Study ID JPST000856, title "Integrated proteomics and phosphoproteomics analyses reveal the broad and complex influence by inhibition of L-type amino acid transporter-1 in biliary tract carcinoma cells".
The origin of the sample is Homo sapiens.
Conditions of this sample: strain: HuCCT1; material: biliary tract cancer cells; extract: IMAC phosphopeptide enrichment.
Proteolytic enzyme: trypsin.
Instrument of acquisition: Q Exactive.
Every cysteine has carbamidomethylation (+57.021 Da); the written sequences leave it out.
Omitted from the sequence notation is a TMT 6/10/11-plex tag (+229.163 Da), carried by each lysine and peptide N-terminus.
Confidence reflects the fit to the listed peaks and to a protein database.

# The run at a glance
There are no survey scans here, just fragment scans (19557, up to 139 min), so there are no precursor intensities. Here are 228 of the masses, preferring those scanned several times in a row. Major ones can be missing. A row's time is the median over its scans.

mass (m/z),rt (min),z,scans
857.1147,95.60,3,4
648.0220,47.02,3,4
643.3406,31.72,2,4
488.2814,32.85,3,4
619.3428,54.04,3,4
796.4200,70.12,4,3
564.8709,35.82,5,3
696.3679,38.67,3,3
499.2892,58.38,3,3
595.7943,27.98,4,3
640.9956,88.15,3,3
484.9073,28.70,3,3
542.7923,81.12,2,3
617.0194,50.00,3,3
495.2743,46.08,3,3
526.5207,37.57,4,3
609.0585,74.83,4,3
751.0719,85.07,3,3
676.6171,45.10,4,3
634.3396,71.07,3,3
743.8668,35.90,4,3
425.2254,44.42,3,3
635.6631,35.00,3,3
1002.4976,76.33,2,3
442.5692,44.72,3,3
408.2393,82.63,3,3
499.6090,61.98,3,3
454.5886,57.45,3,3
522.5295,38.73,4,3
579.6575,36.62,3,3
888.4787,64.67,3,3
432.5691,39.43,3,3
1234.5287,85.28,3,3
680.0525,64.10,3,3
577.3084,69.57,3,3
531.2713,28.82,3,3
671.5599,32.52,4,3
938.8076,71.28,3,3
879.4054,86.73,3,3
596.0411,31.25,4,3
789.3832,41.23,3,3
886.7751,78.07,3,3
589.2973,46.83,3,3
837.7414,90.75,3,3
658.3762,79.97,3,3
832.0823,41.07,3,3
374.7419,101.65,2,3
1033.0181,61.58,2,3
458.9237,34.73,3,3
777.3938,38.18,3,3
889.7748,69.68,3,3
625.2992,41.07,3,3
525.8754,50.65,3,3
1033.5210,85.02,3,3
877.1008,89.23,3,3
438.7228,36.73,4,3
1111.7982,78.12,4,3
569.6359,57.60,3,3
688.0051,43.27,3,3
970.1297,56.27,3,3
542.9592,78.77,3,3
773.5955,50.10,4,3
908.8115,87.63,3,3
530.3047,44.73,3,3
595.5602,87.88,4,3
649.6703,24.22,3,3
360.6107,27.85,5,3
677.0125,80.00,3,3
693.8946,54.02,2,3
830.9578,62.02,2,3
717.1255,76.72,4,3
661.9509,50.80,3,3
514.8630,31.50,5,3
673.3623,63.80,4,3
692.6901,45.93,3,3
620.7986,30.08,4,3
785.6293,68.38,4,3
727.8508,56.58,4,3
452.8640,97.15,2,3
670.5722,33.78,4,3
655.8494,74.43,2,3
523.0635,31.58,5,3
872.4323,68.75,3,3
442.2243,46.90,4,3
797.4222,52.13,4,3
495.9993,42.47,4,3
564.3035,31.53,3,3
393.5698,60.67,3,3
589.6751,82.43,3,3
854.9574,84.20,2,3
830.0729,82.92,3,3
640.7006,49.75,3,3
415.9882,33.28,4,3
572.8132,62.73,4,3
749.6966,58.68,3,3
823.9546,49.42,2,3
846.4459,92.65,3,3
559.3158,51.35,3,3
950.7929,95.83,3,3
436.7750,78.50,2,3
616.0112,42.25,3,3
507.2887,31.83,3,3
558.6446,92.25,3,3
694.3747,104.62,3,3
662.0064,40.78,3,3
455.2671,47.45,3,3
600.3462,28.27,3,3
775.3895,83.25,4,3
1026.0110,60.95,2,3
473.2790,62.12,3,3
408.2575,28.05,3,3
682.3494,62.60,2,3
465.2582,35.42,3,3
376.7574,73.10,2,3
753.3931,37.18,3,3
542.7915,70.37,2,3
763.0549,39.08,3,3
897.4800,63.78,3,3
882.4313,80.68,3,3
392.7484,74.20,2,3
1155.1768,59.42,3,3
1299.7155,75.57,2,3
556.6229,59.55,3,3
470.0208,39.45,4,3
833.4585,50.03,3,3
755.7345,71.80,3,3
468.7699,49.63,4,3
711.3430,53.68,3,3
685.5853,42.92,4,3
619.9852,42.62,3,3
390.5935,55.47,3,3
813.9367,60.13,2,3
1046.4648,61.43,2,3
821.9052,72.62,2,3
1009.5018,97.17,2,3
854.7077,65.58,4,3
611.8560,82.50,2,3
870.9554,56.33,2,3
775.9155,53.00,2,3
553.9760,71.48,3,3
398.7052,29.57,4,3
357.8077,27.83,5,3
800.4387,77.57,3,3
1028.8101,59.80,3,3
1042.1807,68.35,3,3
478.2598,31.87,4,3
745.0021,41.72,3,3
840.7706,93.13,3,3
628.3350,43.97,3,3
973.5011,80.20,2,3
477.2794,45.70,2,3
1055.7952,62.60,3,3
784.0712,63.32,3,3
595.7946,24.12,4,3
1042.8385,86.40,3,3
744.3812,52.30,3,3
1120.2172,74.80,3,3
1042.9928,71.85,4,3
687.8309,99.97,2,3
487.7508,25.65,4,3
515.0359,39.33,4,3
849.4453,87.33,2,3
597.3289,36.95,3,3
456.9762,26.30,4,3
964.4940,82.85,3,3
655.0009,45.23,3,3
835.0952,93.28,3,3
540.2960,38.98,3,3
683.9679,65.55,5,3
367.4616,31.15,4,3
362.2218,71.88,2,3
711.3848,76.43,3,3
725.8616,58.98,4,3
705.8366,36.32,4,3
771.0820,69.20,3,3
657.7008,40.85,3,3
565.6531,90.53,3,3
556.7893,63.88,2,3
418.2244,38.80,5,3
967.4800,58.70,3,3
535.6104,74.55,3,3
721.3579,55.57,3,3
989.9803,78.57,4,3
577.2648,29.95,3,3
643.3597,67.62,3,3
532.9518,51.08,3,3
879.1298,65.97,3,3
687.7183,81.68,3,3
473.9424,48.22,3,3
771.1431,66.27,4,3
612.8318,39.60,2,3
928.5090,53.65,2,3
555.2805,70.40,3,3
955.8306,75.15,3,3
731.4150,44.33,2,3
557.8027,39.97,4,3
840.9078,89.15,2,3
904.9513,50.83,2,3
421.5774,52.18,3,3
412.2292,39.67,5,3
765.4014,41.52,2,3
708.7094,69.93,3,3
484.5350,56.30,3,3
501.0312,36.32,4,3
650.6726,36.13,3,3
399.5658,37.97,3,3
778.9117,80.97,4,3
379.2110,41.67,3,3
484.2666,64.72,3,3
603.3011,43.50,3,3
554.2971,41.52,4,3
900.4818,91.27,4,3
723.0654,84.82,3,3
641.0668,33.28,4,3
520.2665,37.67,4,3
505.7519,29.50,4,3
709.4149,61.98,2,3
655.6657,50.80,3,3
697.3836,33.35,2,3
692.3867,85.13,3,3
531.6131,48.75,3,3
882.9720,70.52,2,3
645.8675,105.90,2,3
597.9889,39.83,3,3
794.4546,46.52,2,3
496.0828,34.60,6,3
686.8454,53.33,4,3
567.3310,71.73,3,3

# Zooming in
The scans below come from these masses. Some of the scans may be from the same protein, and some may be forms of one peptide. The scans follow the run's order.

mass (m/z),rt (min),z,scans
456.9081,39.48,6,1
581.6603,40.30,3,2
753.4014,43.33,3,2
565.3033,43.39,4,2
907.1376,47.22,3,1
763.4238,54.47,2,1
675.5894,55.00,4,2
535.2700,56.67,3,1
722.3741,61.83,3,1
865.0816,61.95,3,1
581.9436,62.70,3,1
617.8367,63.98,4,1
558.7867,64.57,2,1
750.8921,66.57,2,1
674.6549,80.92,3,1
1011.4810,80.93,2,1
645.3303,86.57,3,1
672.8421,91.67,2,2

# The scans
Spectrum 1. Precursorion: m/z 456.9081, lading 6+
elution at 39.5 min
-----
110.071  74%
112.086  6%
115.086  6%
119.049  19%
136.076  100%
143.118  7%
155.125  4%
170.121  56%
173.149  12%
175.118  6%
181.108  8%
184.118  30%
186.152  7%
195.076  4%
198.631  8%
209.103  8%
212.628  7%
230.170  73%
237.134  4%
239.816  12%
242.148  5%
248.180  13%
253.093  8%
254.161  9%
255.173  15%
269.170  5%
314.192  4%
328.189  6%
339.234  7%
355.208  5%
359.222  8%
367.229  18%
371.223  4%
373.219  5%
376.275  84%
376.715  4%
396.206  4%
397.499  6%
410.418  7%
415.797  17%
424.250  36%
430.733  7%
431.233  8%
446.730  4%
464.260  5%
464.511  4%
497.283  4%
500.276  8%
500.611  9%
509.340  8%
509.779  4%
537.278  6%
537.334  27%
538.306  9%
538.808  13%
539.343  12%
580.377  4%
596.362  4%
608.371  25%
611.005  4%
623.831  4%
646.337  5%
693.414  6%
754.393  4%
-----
Marked peaks:
ion	m/z
imm H	110.07
imm R-NH3	112.09
imm Y	136.08
AH-CO internal	181.11
b1++	184.12
AH internal	209.10
b2++	212.63
tag ion	230.17
GLA internal	242.15
HD internal	253.09
PR internal	254.16
b3++	269.17
a1+	339.23
b1+	367.23
b5++	373.22
y1+	376.28
b2+	424.25
b6++	430.73
b6++ isotope	431.23
a3+	509.34
PREPG internal	537.28
b3+	537.33
y7++	538.31
y7++ isotope	538.81
y2+	539.34
a4+	580.38
y3+	596.36
b4+	608.37
y4+	693.41
Candidate: HGLAHDEM(+15.99)KS(+79.97)PREPGYK picked at isotope +1
Estimated confidence: 0.99

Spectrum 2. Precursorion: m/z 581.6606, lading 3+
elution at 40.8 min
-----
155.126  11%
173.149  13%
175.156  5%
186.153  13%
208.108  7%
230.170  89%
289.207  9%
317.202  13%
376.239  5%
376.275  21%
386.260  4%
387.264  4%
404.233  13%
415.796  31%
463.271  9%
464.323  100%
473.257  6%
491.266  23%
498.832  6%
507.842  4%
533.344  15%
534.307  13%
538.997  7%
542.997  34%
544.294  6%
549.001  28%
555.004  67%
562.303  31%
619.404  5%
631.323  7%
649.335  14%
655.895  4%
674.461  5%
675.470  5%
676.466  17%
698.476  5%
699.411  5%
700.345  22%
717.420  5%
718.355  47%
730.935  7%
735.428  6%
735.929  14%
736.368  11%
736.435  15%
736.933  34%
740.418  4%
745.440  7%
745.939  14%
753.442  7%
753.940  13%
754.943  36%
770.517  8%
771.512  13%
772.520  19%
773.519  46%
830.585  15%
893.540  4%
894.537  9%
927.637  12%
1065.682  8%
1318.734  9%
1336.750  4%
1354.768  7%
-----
Marked peaks:
ion	m/z
tag ion	230.17
a1+	289.21
b1+	317.20
a2+	376.24
y1+	376.28
b2+	404.23
y3++	415.80
a3+	463.27
y4++	464.32
b3-H2O+	473.26
b3+	491.27
y5-H3PO4++	498.83
a4+	534.31
b4-H2O+	544.29
precursor-H3PO4+++	549.00
b4+	562.30
b5-H2O+	631.32
b5+	649.34
b6-H3PO4+	718.36
y3+	830.59
y4+	927.64
Candidate: SSSASS(+79.97)PPKK
Estimated confidence: 0.99

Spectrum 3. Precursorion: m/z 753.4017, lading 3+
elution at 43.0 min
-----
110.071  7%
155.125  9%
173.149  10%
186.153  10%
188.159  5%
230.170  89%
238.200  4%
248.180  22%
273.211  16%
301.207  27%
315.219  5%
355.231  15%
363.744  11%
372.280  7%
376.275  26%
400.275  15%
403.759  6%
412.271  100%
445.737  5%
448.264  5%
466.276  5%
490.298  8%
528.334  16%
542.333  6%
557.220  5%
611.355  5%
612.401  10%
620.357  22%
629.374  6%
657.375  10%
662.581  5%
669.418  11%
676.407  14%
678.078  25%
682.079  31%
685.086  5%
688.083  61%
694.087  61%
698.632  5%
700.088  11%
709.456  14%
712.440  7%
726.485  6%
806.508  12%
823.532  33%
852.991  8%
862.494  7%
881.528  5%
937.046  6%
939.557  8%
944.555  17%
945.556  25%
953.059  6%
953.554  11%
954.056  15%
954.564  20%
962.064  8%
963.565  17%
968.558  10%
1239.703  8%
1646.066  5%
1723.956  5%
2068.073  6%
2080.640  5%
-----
Marked peaks:
ion	m/z
tag ion	230.17
a1+	273.21
b1+	301.21
y3++	315.22
y4-NH3++	355.23
y4++	363.74
a2+	372.28
y1+	376.28
b2+	400.28
y5-NH3++	403.76
y5++	412.27
PPPR internal	448.26
y7-H3PO4++	490.30
b3+	528.33
b6-H3PO4++	542.33
y3-NH3+	612.40
b4+	657.38
y4-NH3+	709.46
y4+	726.49
y5-NH3+	806.51
y5+	823.53
Candidate: AVQEKS(+79.97)SS(+79.97)PPPRK
Estimated confidence: 0.85
Other possibilities: AVQEKS(+79.97)S(+79.97)SPPPRK (confidence 0.10)

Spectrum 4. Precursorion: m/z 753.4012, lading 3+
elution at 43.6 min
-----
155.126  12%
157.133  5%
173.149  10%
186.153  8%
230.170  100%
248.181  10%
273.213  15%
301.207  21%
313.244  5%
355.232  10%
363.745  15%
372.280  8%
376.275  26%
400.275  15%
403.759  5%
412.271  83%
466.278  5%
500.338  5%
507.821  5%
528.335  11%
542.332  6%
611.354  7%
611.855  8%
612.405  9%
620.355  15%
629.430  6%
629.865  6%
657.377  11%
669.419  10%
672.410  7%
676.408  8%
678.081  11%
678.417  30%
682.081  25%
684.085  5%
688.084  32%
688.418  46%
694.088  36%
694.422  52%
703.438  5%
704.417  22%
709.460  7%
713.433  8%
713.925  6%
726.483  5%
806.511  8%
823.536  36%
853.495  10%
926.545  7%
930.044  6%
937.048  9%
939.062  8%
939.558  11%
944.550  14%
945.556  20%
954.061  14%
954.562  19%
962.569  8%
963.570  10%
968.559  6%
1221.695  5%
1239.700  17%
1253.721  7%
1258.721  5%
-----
Same precursor as scan 3. The peaks in common include scan 3's b2+, b3+, b4+, y1+, y4+, y4++, y5+ and y5++.
Marked peaks:
ion	m/z
tag ion	230.17
a1+	273.21
b1+	301.21
y4-NH3++	355.23
y4++	363.75
a2+	372.28
y1+	376.28
b2+	400.28
y5-NH3++	403.76
y5++	412.27
a3+	500.34
b5++	507.82
b3+	528.34
b6-H3PO4++	542.33
y3-NH3+	612.41
y3+	629.43
b4+	657.38
y4-NH3+	709.46
y4+	726.48
y5-NH3+	806.51
y5+	823.54
Candidate: AVQEKS(+79.97)SS(+79.97)PPPRK
Estimated confidence: 0.85
Other possibilities: AVQEKS(+79.97)S(+79.97)SPPPRK (confidence 0.10); AVQEKSS(+79.97)S(+79.97)PPPRK (confidence 0.05)

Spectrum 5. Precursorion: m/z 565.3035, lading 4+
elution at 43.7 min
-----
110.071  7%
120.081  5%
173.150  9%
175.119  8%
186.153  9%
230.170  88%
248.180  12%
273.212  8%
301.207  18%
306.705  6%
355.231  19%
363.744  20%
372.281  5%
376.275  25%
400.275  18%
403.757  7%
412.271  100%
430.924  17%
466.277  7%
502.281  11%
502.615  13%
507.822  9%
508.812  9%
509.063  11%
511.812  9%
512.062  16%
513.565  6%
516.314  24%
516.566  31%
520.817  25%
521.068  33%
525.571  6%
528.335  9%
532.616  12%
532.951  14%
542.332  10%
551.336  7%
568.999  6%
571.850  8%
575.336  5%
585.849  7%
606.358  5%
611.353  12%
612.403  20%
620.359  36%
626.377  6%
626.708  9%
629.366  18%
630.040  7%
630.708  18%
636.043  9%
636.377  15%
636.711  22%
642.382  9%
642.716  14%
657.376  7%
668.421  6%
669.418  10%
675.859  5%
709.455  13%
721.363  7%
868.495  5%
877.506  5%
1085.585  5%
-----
The same neutral mass as scan 3, in a different charge state. Recurring here: that scan's b1+, b2+, b3+, b4+, y1+, y4++ and y5++.
Marked peaks:
ion	m/z
tag ion	230.17
a1+	273.21
b1+	301.21
y3-NH3++	306.71
y4-NH3++	355.23
y4++	363.74
a2+	372.28
y1+	376.28
b2+	400.28
y5-NH3++	403.76
y5++	412.27
b5++	507.82
b3+	528.34
b6-H3PO4++	542.33
b7-H3PO4++	585.85
y3-NH3+	612.40
b4+	657.38
y4-NH3+	709.46
Candidate: AVQEKS(+79.97)SS(+79.97)PPPRK
Estimated confidence: 0.60
Other possibilities: AVQEKSS(+79.97)S(+79.97)PPPRK (confidence 0.35)

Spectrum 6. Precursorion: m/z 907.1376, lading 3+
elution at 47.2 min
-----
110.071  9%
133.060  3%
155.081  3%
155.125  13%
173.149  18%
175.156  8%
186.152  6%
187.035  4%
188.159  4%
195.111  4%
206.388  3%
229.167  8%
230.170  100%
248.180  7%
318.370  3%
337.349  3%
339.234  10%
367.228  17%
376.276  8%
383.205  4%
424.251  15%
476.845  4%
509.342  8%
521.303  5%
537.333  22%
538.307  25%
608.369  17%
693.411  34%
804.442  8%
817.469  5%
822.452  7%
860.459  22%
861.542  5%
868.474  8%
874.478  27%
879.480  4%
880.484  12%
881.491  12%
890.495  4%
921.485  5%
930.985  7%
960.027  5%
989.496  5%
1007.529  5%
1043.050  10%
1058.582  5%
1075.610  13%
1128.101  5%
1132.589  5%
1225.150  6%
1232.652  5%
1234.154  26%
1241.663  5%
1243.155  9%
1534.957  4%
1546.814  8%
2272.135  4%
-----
Marked peaks:
ion	m/z
imm H	110.07
PG internal	155.08
tag ion	230.17
a1+	339.23
b1+	367.23
y1+	376.28
PRE internal	383.21
b2+	424.25
a3+	509.34
b3+	537.33
y7++	538.31
b4+	608.37
y4+	693.41
y5-H2O+	804.44
y5+	822.45
b6+	860.46
precursor-H3PO4+++	874.48
y11-H3PO4++	881.49
b7+	989.50
y13-H3PO4++	1007.53
y14-H3PO4++	1043.05
y7-NH3+	1058.58
y7+	1075.61
y16-H3PO4++	1128.10
b10-H3PO4+	1546.81
Candidate: HGLAHDEMKS(+79.97)PREPGYK
Estimated confidence: 0.99

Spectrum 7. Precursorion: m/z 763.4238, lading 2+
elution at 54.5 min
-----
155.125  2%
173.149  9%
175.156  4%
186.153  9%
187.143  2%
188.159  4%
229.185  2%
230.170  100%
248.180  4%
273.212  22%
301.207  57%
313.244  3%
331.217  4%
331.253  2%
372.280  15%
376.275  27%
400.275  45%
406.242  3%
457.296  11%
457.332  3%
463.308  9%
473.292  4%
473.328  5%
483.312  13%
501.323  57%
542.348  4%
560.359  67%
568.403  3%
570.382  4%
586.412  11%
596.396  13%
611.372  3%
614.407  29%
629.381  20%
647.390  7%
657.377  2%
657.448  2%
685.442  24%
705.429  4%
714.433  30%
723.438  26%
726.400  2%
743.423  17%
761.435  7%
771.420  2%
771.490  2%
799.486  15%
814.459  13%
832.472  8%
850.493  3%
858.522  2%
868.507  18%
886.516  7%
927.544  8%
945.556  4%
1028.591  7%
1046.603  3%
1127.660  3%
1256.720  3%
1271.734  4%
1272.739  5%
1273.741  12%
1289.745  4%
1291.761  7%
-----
Marked peaks:
ion	m/z
tag ion	230.17
a1+	273.21
b1+	301.21
a2+	372.28
y1+	376.28
b2+	400.28
y2+	463.31
a3+	473.33
b3-H2O+	483.31
b3+	501.32
y3-H2O+	542.35
y3+	560.36
a4+	586.41
b4-H2O+	596.40
b4+	614.41
y4-H3PO4+	629.38
a5+	657.45
b5+	685.44
precursor-H3PO4++	714.43
y5-H3PO4+	743.42
a6+	771.49
b6+	799.49
y6-H3PO4+	814.46
b7-H3PO4+	868.51
y7-H3PO4+	927.54
y8-H3PO4+	1028.59
y9-H3PO4+	1127.66
Candidate: AVTIANS(+79.97)PSK
Estimated confidence: 0.99

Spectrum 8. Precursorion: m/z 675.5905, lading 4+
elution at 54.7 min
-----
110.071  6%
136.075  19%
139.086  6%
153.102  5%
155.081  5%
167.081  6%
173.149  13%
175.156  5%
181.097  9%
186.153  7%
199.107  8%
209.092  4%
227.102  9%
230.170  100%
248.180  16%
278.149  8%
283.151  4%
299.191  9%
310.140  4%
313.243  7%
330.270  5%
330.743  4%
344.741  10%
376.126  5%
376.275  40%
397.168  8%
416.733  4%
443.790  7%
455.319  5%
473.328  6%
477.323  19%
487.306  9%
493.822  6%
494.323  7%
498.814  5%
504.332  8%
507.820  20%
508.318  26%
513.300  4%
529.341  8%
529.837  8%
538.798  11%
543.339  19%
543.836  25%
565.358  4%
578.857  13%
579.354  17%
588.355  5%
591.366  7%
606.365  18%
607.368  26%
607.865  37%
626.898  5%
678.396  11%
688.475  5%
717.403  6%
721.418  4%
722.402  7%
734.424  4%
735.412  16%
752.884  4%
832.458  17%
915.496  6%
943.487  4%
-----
Marked peaks:
ion	m/z
imm Y	136.08
tag ion	230.17
y1+	376.28
b1+	397.17
y2-NH3+	487.31
y2+	504.33
b6-H3PO4++	538.80
y3+	591.37
y4+	678.40
y5-H2O+	717.40
y5+	735.41
Candidate: S(+79.97)PVGKS(+79.97)PPSTGSTYGSSQK
Estimated confidence: 0.45
Other possibilities: S(+79.97)PVGKSPPS(+79.97)TGSTYGSSQK (confidence 0.10); S(+79.97)PVGKSPPSTGS(+79.97)TYGSSQK (confidence 0.10); S(+79.97)PVGKSPPST(+79.97)GSTYGSSQK (confidence 0.05)

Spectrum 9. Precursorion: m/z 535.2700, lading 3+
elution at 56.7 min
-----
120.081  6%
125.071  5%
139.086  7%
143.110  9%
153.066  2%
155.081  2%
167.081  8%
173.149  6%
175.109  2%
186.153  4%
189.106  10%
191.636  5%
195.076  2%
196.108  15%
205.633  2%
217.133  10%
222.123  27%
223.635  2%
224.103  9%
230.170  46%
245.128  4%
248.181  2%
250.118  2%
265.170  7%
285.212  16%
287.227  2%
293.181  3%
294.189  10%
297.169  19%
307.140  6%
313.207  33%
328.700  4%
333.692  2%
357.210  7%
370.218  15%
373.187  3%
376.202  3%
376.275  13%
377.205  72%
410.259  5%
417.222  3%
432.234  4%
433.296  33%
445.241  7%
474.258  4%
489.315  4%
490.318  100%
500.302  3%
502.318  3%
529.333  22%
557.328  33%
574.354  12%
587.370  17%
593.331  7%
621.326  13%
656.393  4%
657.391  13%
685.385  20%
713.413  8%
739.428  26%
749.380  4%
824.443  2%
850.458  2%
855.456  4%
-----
Marked peaks:
ion	m/z
imm F	120.08
tag ion	230.17
y4++	294.19
y5-H3PO4++	328.70
PFQ internal	373.19
y1+	376.28
b1+	377.21
b2-CH4SO+	410.26
y2+	433.30
b2+	474.26
y3+	490.32
b3-CH4SO+	557.33
y4+	587.37
a3+	593.33
b3+	621.33
y5-H3PO4+	656.39
b4-CH4SO+	685.39
b4+	749.38
Candidate: M(+15.99)PFQTS(+79.97)PGGK
Estimated confidence: 0.90
Other possibilities: M(+15.99)PFQT(+79.97)SPGGK (confidence 0.10)

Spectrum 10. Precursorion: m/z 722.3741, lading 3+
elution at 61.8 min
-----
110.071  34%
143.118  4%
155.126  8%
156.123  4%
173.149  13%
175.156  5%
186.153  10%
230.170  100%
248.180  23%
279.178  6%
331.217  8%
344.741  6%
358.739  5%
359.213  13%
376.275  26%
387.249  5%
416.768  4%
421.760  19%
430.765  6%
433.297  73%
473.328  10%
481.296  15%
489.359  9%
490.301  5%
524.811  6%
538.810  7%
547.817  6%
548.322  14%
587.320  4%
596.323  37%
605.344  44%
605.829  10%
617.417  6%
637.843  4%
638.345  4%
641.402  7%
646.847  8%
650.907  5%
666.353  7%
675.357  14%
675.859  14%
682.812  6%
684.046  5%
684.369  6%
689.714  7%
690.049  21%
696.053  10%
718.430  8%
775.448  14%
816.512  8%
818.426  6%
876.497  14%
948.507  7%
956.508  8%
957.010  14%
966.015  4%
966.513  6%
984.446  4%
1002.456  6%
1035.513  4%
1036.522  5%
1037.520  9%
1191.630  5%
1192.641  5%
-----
Marked peaks:
ion	m/z
tag ion	230.17
a1+	331.22
b2++	358.74
b1+	359.21
y1+	376.28
b3++	387.25
b4-H3PO4++	421.76
y2+	433.30
b6-H3PO4++	538.81
y3+	548.32
b7-H3PO4++	596.32
y4+	605.34
b8-H3PO4++	646.85
b9-H3PO4++	675.36
b9-H3PO4++ isotope	675.86
precursor-H3PO4+++	689.71
y5+	718.43
y6+	775.45
y7+	876.50
b7-H3PO4+	1191.63
b7-H3PO4+ isotope	1192.64
Candidate: EKGS(+79.97)FSDTGLGDGK
Estimated confidence: 0.80
Other possibilities: EKGSFS(+79.97)DTGLGDGK (confidence 0.20)

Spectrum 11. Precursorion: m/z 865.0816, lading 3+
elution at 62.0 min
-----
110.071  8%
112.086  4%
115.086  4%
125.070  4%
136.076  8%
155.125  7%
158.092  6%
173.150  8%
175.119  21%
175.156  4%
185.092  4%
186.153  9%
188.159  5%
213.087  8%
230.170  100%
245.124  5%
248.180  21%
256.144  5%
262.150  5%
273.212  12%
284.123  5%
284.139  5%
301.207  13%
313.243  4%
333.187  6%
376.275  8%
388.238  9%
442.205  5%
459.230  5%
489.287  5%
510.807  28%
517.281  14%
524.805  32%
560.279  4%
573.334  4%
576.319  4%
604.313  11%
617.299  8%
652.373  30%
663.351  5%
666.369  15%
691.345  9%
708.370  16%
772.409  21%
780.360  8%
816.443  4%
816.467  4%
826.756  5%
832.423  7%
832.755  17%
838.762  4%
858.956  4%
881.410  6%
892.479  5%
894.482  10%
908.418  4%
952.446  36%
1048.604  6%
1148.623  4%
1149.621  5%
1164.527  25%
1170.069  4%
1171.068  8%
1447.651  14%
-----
Marked peaks:
ion	m/z
imm R-NH3	112.09
imm Y	136.08
y1-NH3+	158.09
y1+	175.12
PD-CO internal	185.09
PD internal	213.09
tag ion	230.17
y2-NH3+	245.12
PW-CO internal	256.14
y2+	262.15
a1+	273.21
PDA internal	284.12
PW internal	284.14
b1+	301.21
y3+	333.19
b2+	388.24
y5-H3PO4+	459.23
a3+	489.29
b3+	517.28
b6++	524.81
y6-H3PO4+	560.28
b7++	573.33
a4+	576.32
b4+	604.31
y7-H3PO4+	617.30
a5+	663.35
b8++	666.37
b5+	691.35
b10++	772.41
y8-H3PO4+	780.36
precursor-H3PO4+++	832.42
precursor-H3PO4+++ isotope	832.76
y9-H3PO4+	881.41
y10-H3PO4+	952.45
b6+	1048.60
y12-H3PO4+	1164.53
y14-H3PO4+	1447.65
Candidate: ASESSKPWPDATYGTGS(+79.97)ASR
Estimated confidence: 0.85
Other possibilities: ASESSKPWPDATYGT(+79.97)GSASR (confidence 0.15)

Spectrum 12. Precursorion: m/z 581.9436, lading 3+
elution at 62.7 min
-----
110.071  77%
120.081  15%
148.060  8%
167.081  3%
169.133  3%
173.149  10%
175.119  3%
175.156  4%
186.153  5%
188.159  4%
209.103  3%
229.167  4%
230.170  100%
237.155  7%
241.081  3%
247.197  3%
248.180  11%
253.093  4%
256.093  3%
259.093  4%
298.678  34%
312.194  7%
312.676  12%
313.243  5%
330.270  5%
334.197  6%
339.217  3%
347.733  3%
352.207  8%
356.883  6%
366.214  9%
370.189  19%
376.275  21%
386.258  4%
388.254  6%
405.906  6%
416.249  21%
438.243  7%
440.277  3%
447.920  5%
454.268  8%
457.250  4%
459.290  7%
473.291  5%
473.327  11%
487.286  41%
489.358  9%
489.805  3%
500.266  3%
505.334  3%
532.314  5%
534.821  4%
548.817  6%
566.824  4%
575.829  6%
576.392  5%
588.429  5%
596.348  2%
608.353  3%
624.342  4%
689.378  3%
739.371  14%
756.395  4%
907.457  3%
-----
Marked peaks:
ion	m/z
imm H	110.07
imm F	120.08
y1+	148.06
tag ion	230.17
y2-H2O+	259.09
b3++	312.68
b4++	370.19
a1+	388.25
b1+	416.25
a2+	459.29
b2+	487.29
b5++	548.82
a3+	596.35
b3+	624.34
b4+	739.37
Candidate: WAHDKFS(+79.97)GEE
Estimated confidence: 0.99

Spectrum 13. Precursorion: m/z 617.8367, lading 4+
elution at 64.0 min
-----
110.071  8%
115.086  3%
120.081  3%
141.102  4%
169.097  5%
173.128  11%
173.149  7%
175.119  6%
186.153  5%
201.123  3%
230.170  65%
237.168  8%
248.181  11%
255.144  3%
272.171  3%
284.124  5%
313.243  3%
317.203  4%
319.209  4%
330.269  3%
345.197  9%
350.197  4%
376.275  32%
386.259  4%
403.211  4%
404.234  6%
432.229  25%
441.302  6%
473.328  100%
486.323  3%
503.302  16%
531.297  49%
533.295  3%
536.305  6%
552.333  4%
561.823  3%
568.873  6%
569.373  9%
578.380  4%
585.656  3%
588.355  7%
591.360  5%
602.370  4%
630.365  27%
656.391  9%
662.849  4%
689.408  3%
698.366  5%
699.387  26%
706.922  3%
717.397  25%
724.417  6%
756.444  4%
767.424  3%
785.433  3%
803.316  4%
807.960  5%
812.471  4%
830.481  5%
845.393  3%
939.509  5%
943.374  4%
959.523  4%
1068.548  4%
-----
Marked peaks:
ion	m/z
PA-CO internal	141.10
PA internal	169.10
SL-CO internal	173.13
SL internal	201.12
tag ion	230.17
y2++	237.17
PAD internal	284.12
a1+	317.20
b1+	345.20
y1+	376.28
a2+	404.23
b2+	432.23
y2+	473.33
QK internal	486.32
a3+	503.30
b3+	531.30
y3+	588.36
a4+	602.37
b4+	630.37
b5-H2O+	699.39
b5+	717.40
y5+	756.44
b11-H3PO4++	807.96
b6-H2O+	812.47
b6+	830.48
b7+	959.52
Candidate: DSVVSLESQKT(+79.97)PADPK
Estimated confidence: 0.75
Other possibilities: DSVVSLES(+79.97)QKTPADPK (confidence 0.25)

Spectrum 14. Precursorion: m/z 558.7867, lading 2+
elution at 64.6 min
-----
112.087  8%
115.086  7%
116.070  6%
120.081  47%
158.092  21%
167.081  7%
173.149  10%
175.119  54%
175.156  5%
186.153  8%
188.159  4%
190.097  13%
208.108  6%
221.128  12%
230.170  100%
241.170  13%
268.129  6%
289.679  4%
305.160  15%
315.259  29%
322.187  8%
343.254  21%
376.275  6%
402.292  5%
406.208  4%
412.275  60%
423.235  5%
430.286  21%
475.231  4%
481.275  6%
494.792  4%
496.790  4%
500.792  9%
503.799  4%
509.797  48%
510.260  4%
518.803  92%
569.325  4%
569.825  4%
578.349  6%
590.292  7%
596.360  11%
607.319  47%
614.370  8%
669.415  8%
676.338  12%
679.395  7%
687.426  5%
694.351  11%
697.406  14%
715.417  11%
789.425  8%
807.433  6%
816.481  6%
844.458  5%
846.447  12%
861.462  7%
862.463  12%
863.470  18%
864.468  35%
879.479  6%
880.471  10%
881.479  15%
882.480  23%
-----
Marked peaks:
ion	m/z
imm R-NH3	112.09
imm F	120.08
y1-NH3+	158.09
y1+	175.12
tag ion	230.17
y2-NH3+	305.16
a1+	315.26
y2+	322.19
b1+	343.25
y3-NH3+	406.21
b2-H3PO4+	412.28
y3+	423.24
precursor-H3PO4++	509.80
y5-NH3+	590.29
b4-H3PO4+	596.36
y5+	607.32
b5-H3PO4+	697.41
Candidate: IS(+79.97)PSTFR
Estimated confidence: 0.99

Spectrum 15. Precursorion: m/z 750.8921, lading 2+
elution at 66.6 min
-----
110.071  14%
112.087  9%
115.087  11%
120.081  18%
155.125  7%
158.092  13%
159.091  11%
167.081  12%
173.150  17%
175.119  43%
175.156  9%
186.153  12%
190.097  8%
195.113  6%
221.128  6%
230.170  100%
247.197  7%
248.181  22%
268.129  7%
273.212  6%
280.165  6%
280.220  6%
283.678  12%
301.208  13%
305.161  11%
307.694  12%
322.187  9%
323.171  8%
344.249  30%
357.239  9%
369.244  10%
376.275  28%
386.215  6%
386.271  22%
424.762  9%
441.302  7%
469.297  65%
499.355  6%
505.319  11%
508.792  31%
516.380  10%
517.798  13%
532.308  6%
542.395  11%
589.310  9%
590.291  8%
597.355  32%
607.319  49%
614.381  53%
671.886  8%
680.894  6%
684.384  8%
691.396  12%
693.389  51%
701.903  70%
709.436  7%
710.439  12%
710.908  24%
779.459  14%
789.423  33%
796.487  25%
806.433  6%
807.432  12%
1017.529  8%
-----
Relative to scan 14, the neutral mass is about 384.21 Da heavier. Shared peaks include that scan's y1+, y2+ and y5+.
Marked peaks:
ion	m/z
imm R-NH3	112.09
imm F	120.08
y1-NH3+	158.09
y1+	175.12
tag ion	230.17
y2-NH3+	305.16
y2+	322.19
b1+	386.27
b2+	499.36
y5-H2O+	589.31
b3-NH3+	597.36
y5+	607.32
b3+	614.38
precursor-H3PO4++	701.90
b4-NH3+	710.44
y7-H3PO4+	789.42
b5-H3PO4+	796.49
y9-H3PO4+	1017.53
Candidate: RIDIS(+79.97)PSTFR
Estimated confidence: 0.99

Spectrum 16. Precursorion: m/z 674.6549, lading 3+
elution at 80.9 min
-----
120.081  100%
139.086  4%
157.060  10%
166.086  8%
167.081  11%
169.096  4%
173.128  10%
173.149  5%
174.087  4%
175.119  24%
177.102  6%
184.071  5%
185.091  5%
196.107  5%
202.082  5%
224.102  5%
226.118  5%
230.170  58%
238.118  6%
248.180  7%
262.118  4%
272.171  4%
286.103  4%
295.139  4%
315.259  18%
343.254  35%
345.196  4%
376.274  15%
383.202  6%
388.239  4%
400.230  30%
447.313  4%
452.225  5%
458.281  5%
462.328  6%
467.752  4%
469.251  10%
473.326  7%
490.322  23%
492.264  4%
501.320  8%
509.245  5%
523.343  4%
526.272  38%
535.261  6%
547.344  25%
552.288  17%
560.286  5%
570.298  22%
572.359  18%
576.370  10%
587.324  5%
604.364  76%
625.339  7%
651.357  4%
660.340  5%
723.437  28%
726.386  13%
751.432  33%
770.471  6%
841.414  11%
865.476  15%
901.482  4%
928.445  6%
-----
Marked peaks:
ion	m/z
imm F	120.08
NS-CO internal	174.09
y1+	175.12
NS-H2O internal	184.07
NS internal	202.08
PQ internal	226.12
tag ion	230.17
FN internal	262.12
a1+	315.26
b1+	343.25
y3-NH3+	383.20
y3+	400.23
a2+	462.33
y4-H3PO4+	469.25
b2+	490.32
b3+	547.34
y5-H3PO4+	570.30
a4+	576.37
b4+	604.36
a5+	723.44
b5+	751.43
b6+	865.48
Candidate: LFGGFNSSDTVTS(+79.97)PQR
Estimated confidence: 0.95

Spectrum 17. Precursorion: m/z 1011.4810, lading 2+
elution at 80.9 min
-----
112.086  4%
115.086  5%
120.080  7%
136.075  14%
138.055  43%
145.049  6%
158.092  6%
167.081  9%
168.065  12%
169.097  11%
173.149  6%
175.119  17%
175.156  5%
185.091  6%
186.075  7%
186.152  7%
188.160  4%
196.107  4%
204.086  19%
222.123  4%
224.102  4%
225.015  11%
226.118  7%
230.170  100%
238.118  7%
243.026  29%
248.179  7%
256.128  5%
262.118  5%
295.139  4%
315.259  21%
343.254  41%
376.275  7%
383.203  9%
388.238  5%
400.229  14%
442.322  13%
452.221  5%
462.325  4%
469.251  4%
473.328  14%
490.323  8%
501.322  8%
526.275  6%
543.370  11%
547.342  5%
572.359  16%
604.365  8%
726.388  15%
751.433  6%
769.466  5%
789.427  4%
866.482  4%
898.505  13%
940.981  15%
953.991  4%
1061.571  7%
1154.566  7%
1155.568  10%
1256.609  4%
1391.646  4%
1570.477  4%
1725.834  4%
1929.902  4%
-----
Same neutral mass as scan 16, in a different charge state and at about the same time. The peaks in common include scan 16's b1+, b2+, b3+, b4+, b5+, y1+ and y3+.
Marked peaks:
ion	m/z
imm R-NH3	112.09
imm F	120.08
y1-NH3+	158.09
y1+	175.12
tag ion	230.17
FGG internal	262.12
a1+	315.26
b1+	343.25
y3-NH3+	383.20
y3+	400.23
a2+	462.33
y4-H3PO4+	469.25
b2+	490.32
b3+	547.34
b4+	604.37
b5+	751.43
b9+	1154.57
b9+ isotope	1155.57
Candidate: LFGGFNSSDTVTS(+79.97)PQR
Estimated confidence: 0.95

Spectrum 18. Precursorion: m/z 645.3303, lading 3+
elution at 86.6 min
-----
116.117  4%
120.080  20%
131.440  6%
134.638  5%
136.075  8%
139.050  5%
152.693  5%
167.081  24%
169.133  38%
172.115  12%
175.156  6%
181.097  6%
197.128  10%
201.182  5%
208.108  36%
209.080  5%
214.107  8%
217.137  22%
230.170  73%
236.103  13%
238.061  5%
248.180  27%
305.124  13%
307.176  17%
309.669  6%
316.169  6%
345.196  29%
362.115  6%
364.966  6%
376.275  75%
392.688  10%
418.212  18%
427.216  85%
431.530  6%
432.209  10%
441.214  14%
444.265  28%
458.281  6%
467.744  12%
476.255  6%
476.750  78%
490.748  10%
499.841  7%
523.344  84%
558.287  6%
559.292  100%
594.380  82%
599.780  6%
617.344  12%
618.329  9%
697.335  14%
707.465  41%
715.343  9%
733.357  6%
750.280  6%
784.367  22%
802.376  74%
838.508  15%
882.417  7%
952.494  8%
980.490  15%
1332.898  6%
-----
Marked peaks:
ion	m/z
imm F	120.08
PV-CO internal	169.13
PV internal	197.13
tag ion	230.17
MLA internal	316.17
b1+	345.20
y1+	376.28
b2+	444.27
y2+	523.34
b3+	559.29
y3+	594.38
y4+	707.47
b5-H3PO4+	715.34
b6-H3PO4+	802.38
y5+	838.51
Candidate: DVN(+0.98)S(+79.97)SSPVMLAFK
Estimated confidence: 0.90

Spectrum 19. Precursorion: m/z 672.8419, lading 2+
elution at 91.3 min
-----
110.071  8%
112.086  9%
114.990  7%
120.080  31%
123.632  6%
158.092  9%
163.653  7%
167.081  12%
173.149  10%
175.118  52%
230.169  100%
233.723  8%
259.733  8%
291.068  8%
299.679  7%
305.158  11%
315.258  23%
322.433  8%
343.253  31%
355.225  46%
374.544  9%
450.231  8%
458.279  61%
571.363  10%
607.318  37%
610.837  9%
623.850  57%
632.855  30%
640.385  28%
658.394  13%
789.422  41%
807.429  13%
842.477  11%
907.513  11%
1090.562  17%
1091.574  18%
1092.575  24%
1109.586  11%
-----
Compared with scan 15, this peptide measures about 156.10 Da lighter. Recurring here: that scan's y1+ and y5+. Moved by the same mass: that scan's b2+ to 343.25 (b1+ here), b3+ to 458.28 (b2+ here).
Marked peaks:
ion	m/z
imm R-NH3	112.09
imm F	120.08
y1-NH3+	158.09
y1+	175.12
tag ion	230.17
y2-NH3+	305.16
a1+	315.26
b1+	343.25
b2+	458.28
b3+	571.36
y5+	607.32
precursor-H3PO4++	623.85
b4-H3PO4+	640.39
y7-H3PO4+	789.42
Candidate: IDIS(+79.97)PSTFR
Estimated confidence: 0.85
Other possibilities: IDISPST(+79.97)FR (confidence 0.05)

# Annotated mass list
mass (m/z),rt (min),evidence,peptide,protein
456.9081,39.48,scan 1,HGLAHDEM(+15.99)KS(+79.97)PREPGYK picked at isotope +1,THRAP3
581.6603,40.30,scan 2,SSSASS(+79.97)PPKK,MECP2
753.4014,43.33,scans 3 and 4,AVQEKS(+79.97)SS(+79.97)PPPRK (site uncertain),THRAP3
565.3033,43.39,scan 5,AVQEKS(+79.97)SS(+79.97)PPPRK (site uncertain),THRAP3
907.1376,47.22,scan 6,HGLAHDEMKS(+79.97)PREPGYK,THRAP3
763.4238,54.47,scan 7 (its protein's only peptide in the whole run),AVTIANS(+79.97)PSK,SRFBP1 (rests on one peptide)
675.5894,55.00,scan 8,S(+79.97)PVGKS(+79.97)PPSTGSTYGSSQK (only a guess),"THRAP3, if the peptide is right"
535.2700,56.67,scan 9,M(+15.99)PFQTS(+79.97)PGGK (site uncertain),MECP2
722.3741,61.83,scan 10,EKGS(+79.97)FSDTGLGDGK (site uncertain),THRAP3
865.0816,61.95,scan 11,ASESSKPWPDATYGTGS(+79.97)ASR (site uncertain),THRAP3
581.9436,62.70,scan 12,WAHDKFS(+79.97)GEE,THRAP3
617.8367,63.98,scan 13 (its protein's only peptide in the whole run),DSVVSLESQKT(+79.97)PADPK (site uncertain),SRFBP1 (rests on one peptide)
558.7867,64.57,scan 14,IS(+79.97)PSTFR,THRAP3
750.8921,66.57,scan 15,RIDIS(+79.97)PSTFR,THRAP3
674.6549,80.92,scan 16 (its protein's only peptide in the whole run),LFGGFNSSDTVTS(+79.97)PQR,SRC (rests on one peptide)
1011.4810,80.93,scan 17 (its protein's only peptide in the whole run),LFGGFNSSDTVTS(+79.97)PQR,SRC (rests on one peptide)
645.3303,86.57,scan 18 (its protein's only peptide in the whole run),DVN(+0.98)S(+79.97)SSPVMLAFK,TSNAX (rests on one peptide)
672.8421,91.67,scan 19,IDIS(+79.97)PSTFR (site uncertain),THRAP3

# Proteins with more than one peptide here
- Scans 1, 3, 4, 5, 6, 10, 11, 12, 14, 15 and 19: 8 peptides of Thyroid hormone receptor-associated protein 3 (THRAP3, Q9Y2W1). These scans cover residues 216-235, 374-387, 528-540, 678-687, 689-705 and 922-931 of its 955 residues. Scan 8 may belong here too.
- Scans 2 and 9: 2 peptides of Methyl-CpG-binding protein 2 (MECP2, P51608). These scans cover residues 224-233 and 355-364 of its 486 residues.
- Scans 7 and 13: 2 peptides of Serum response factor-binding protein 1 (SRFBP1, Q8NEF9). These scans cover residues 197-206 and 211-226 of its 429 residues.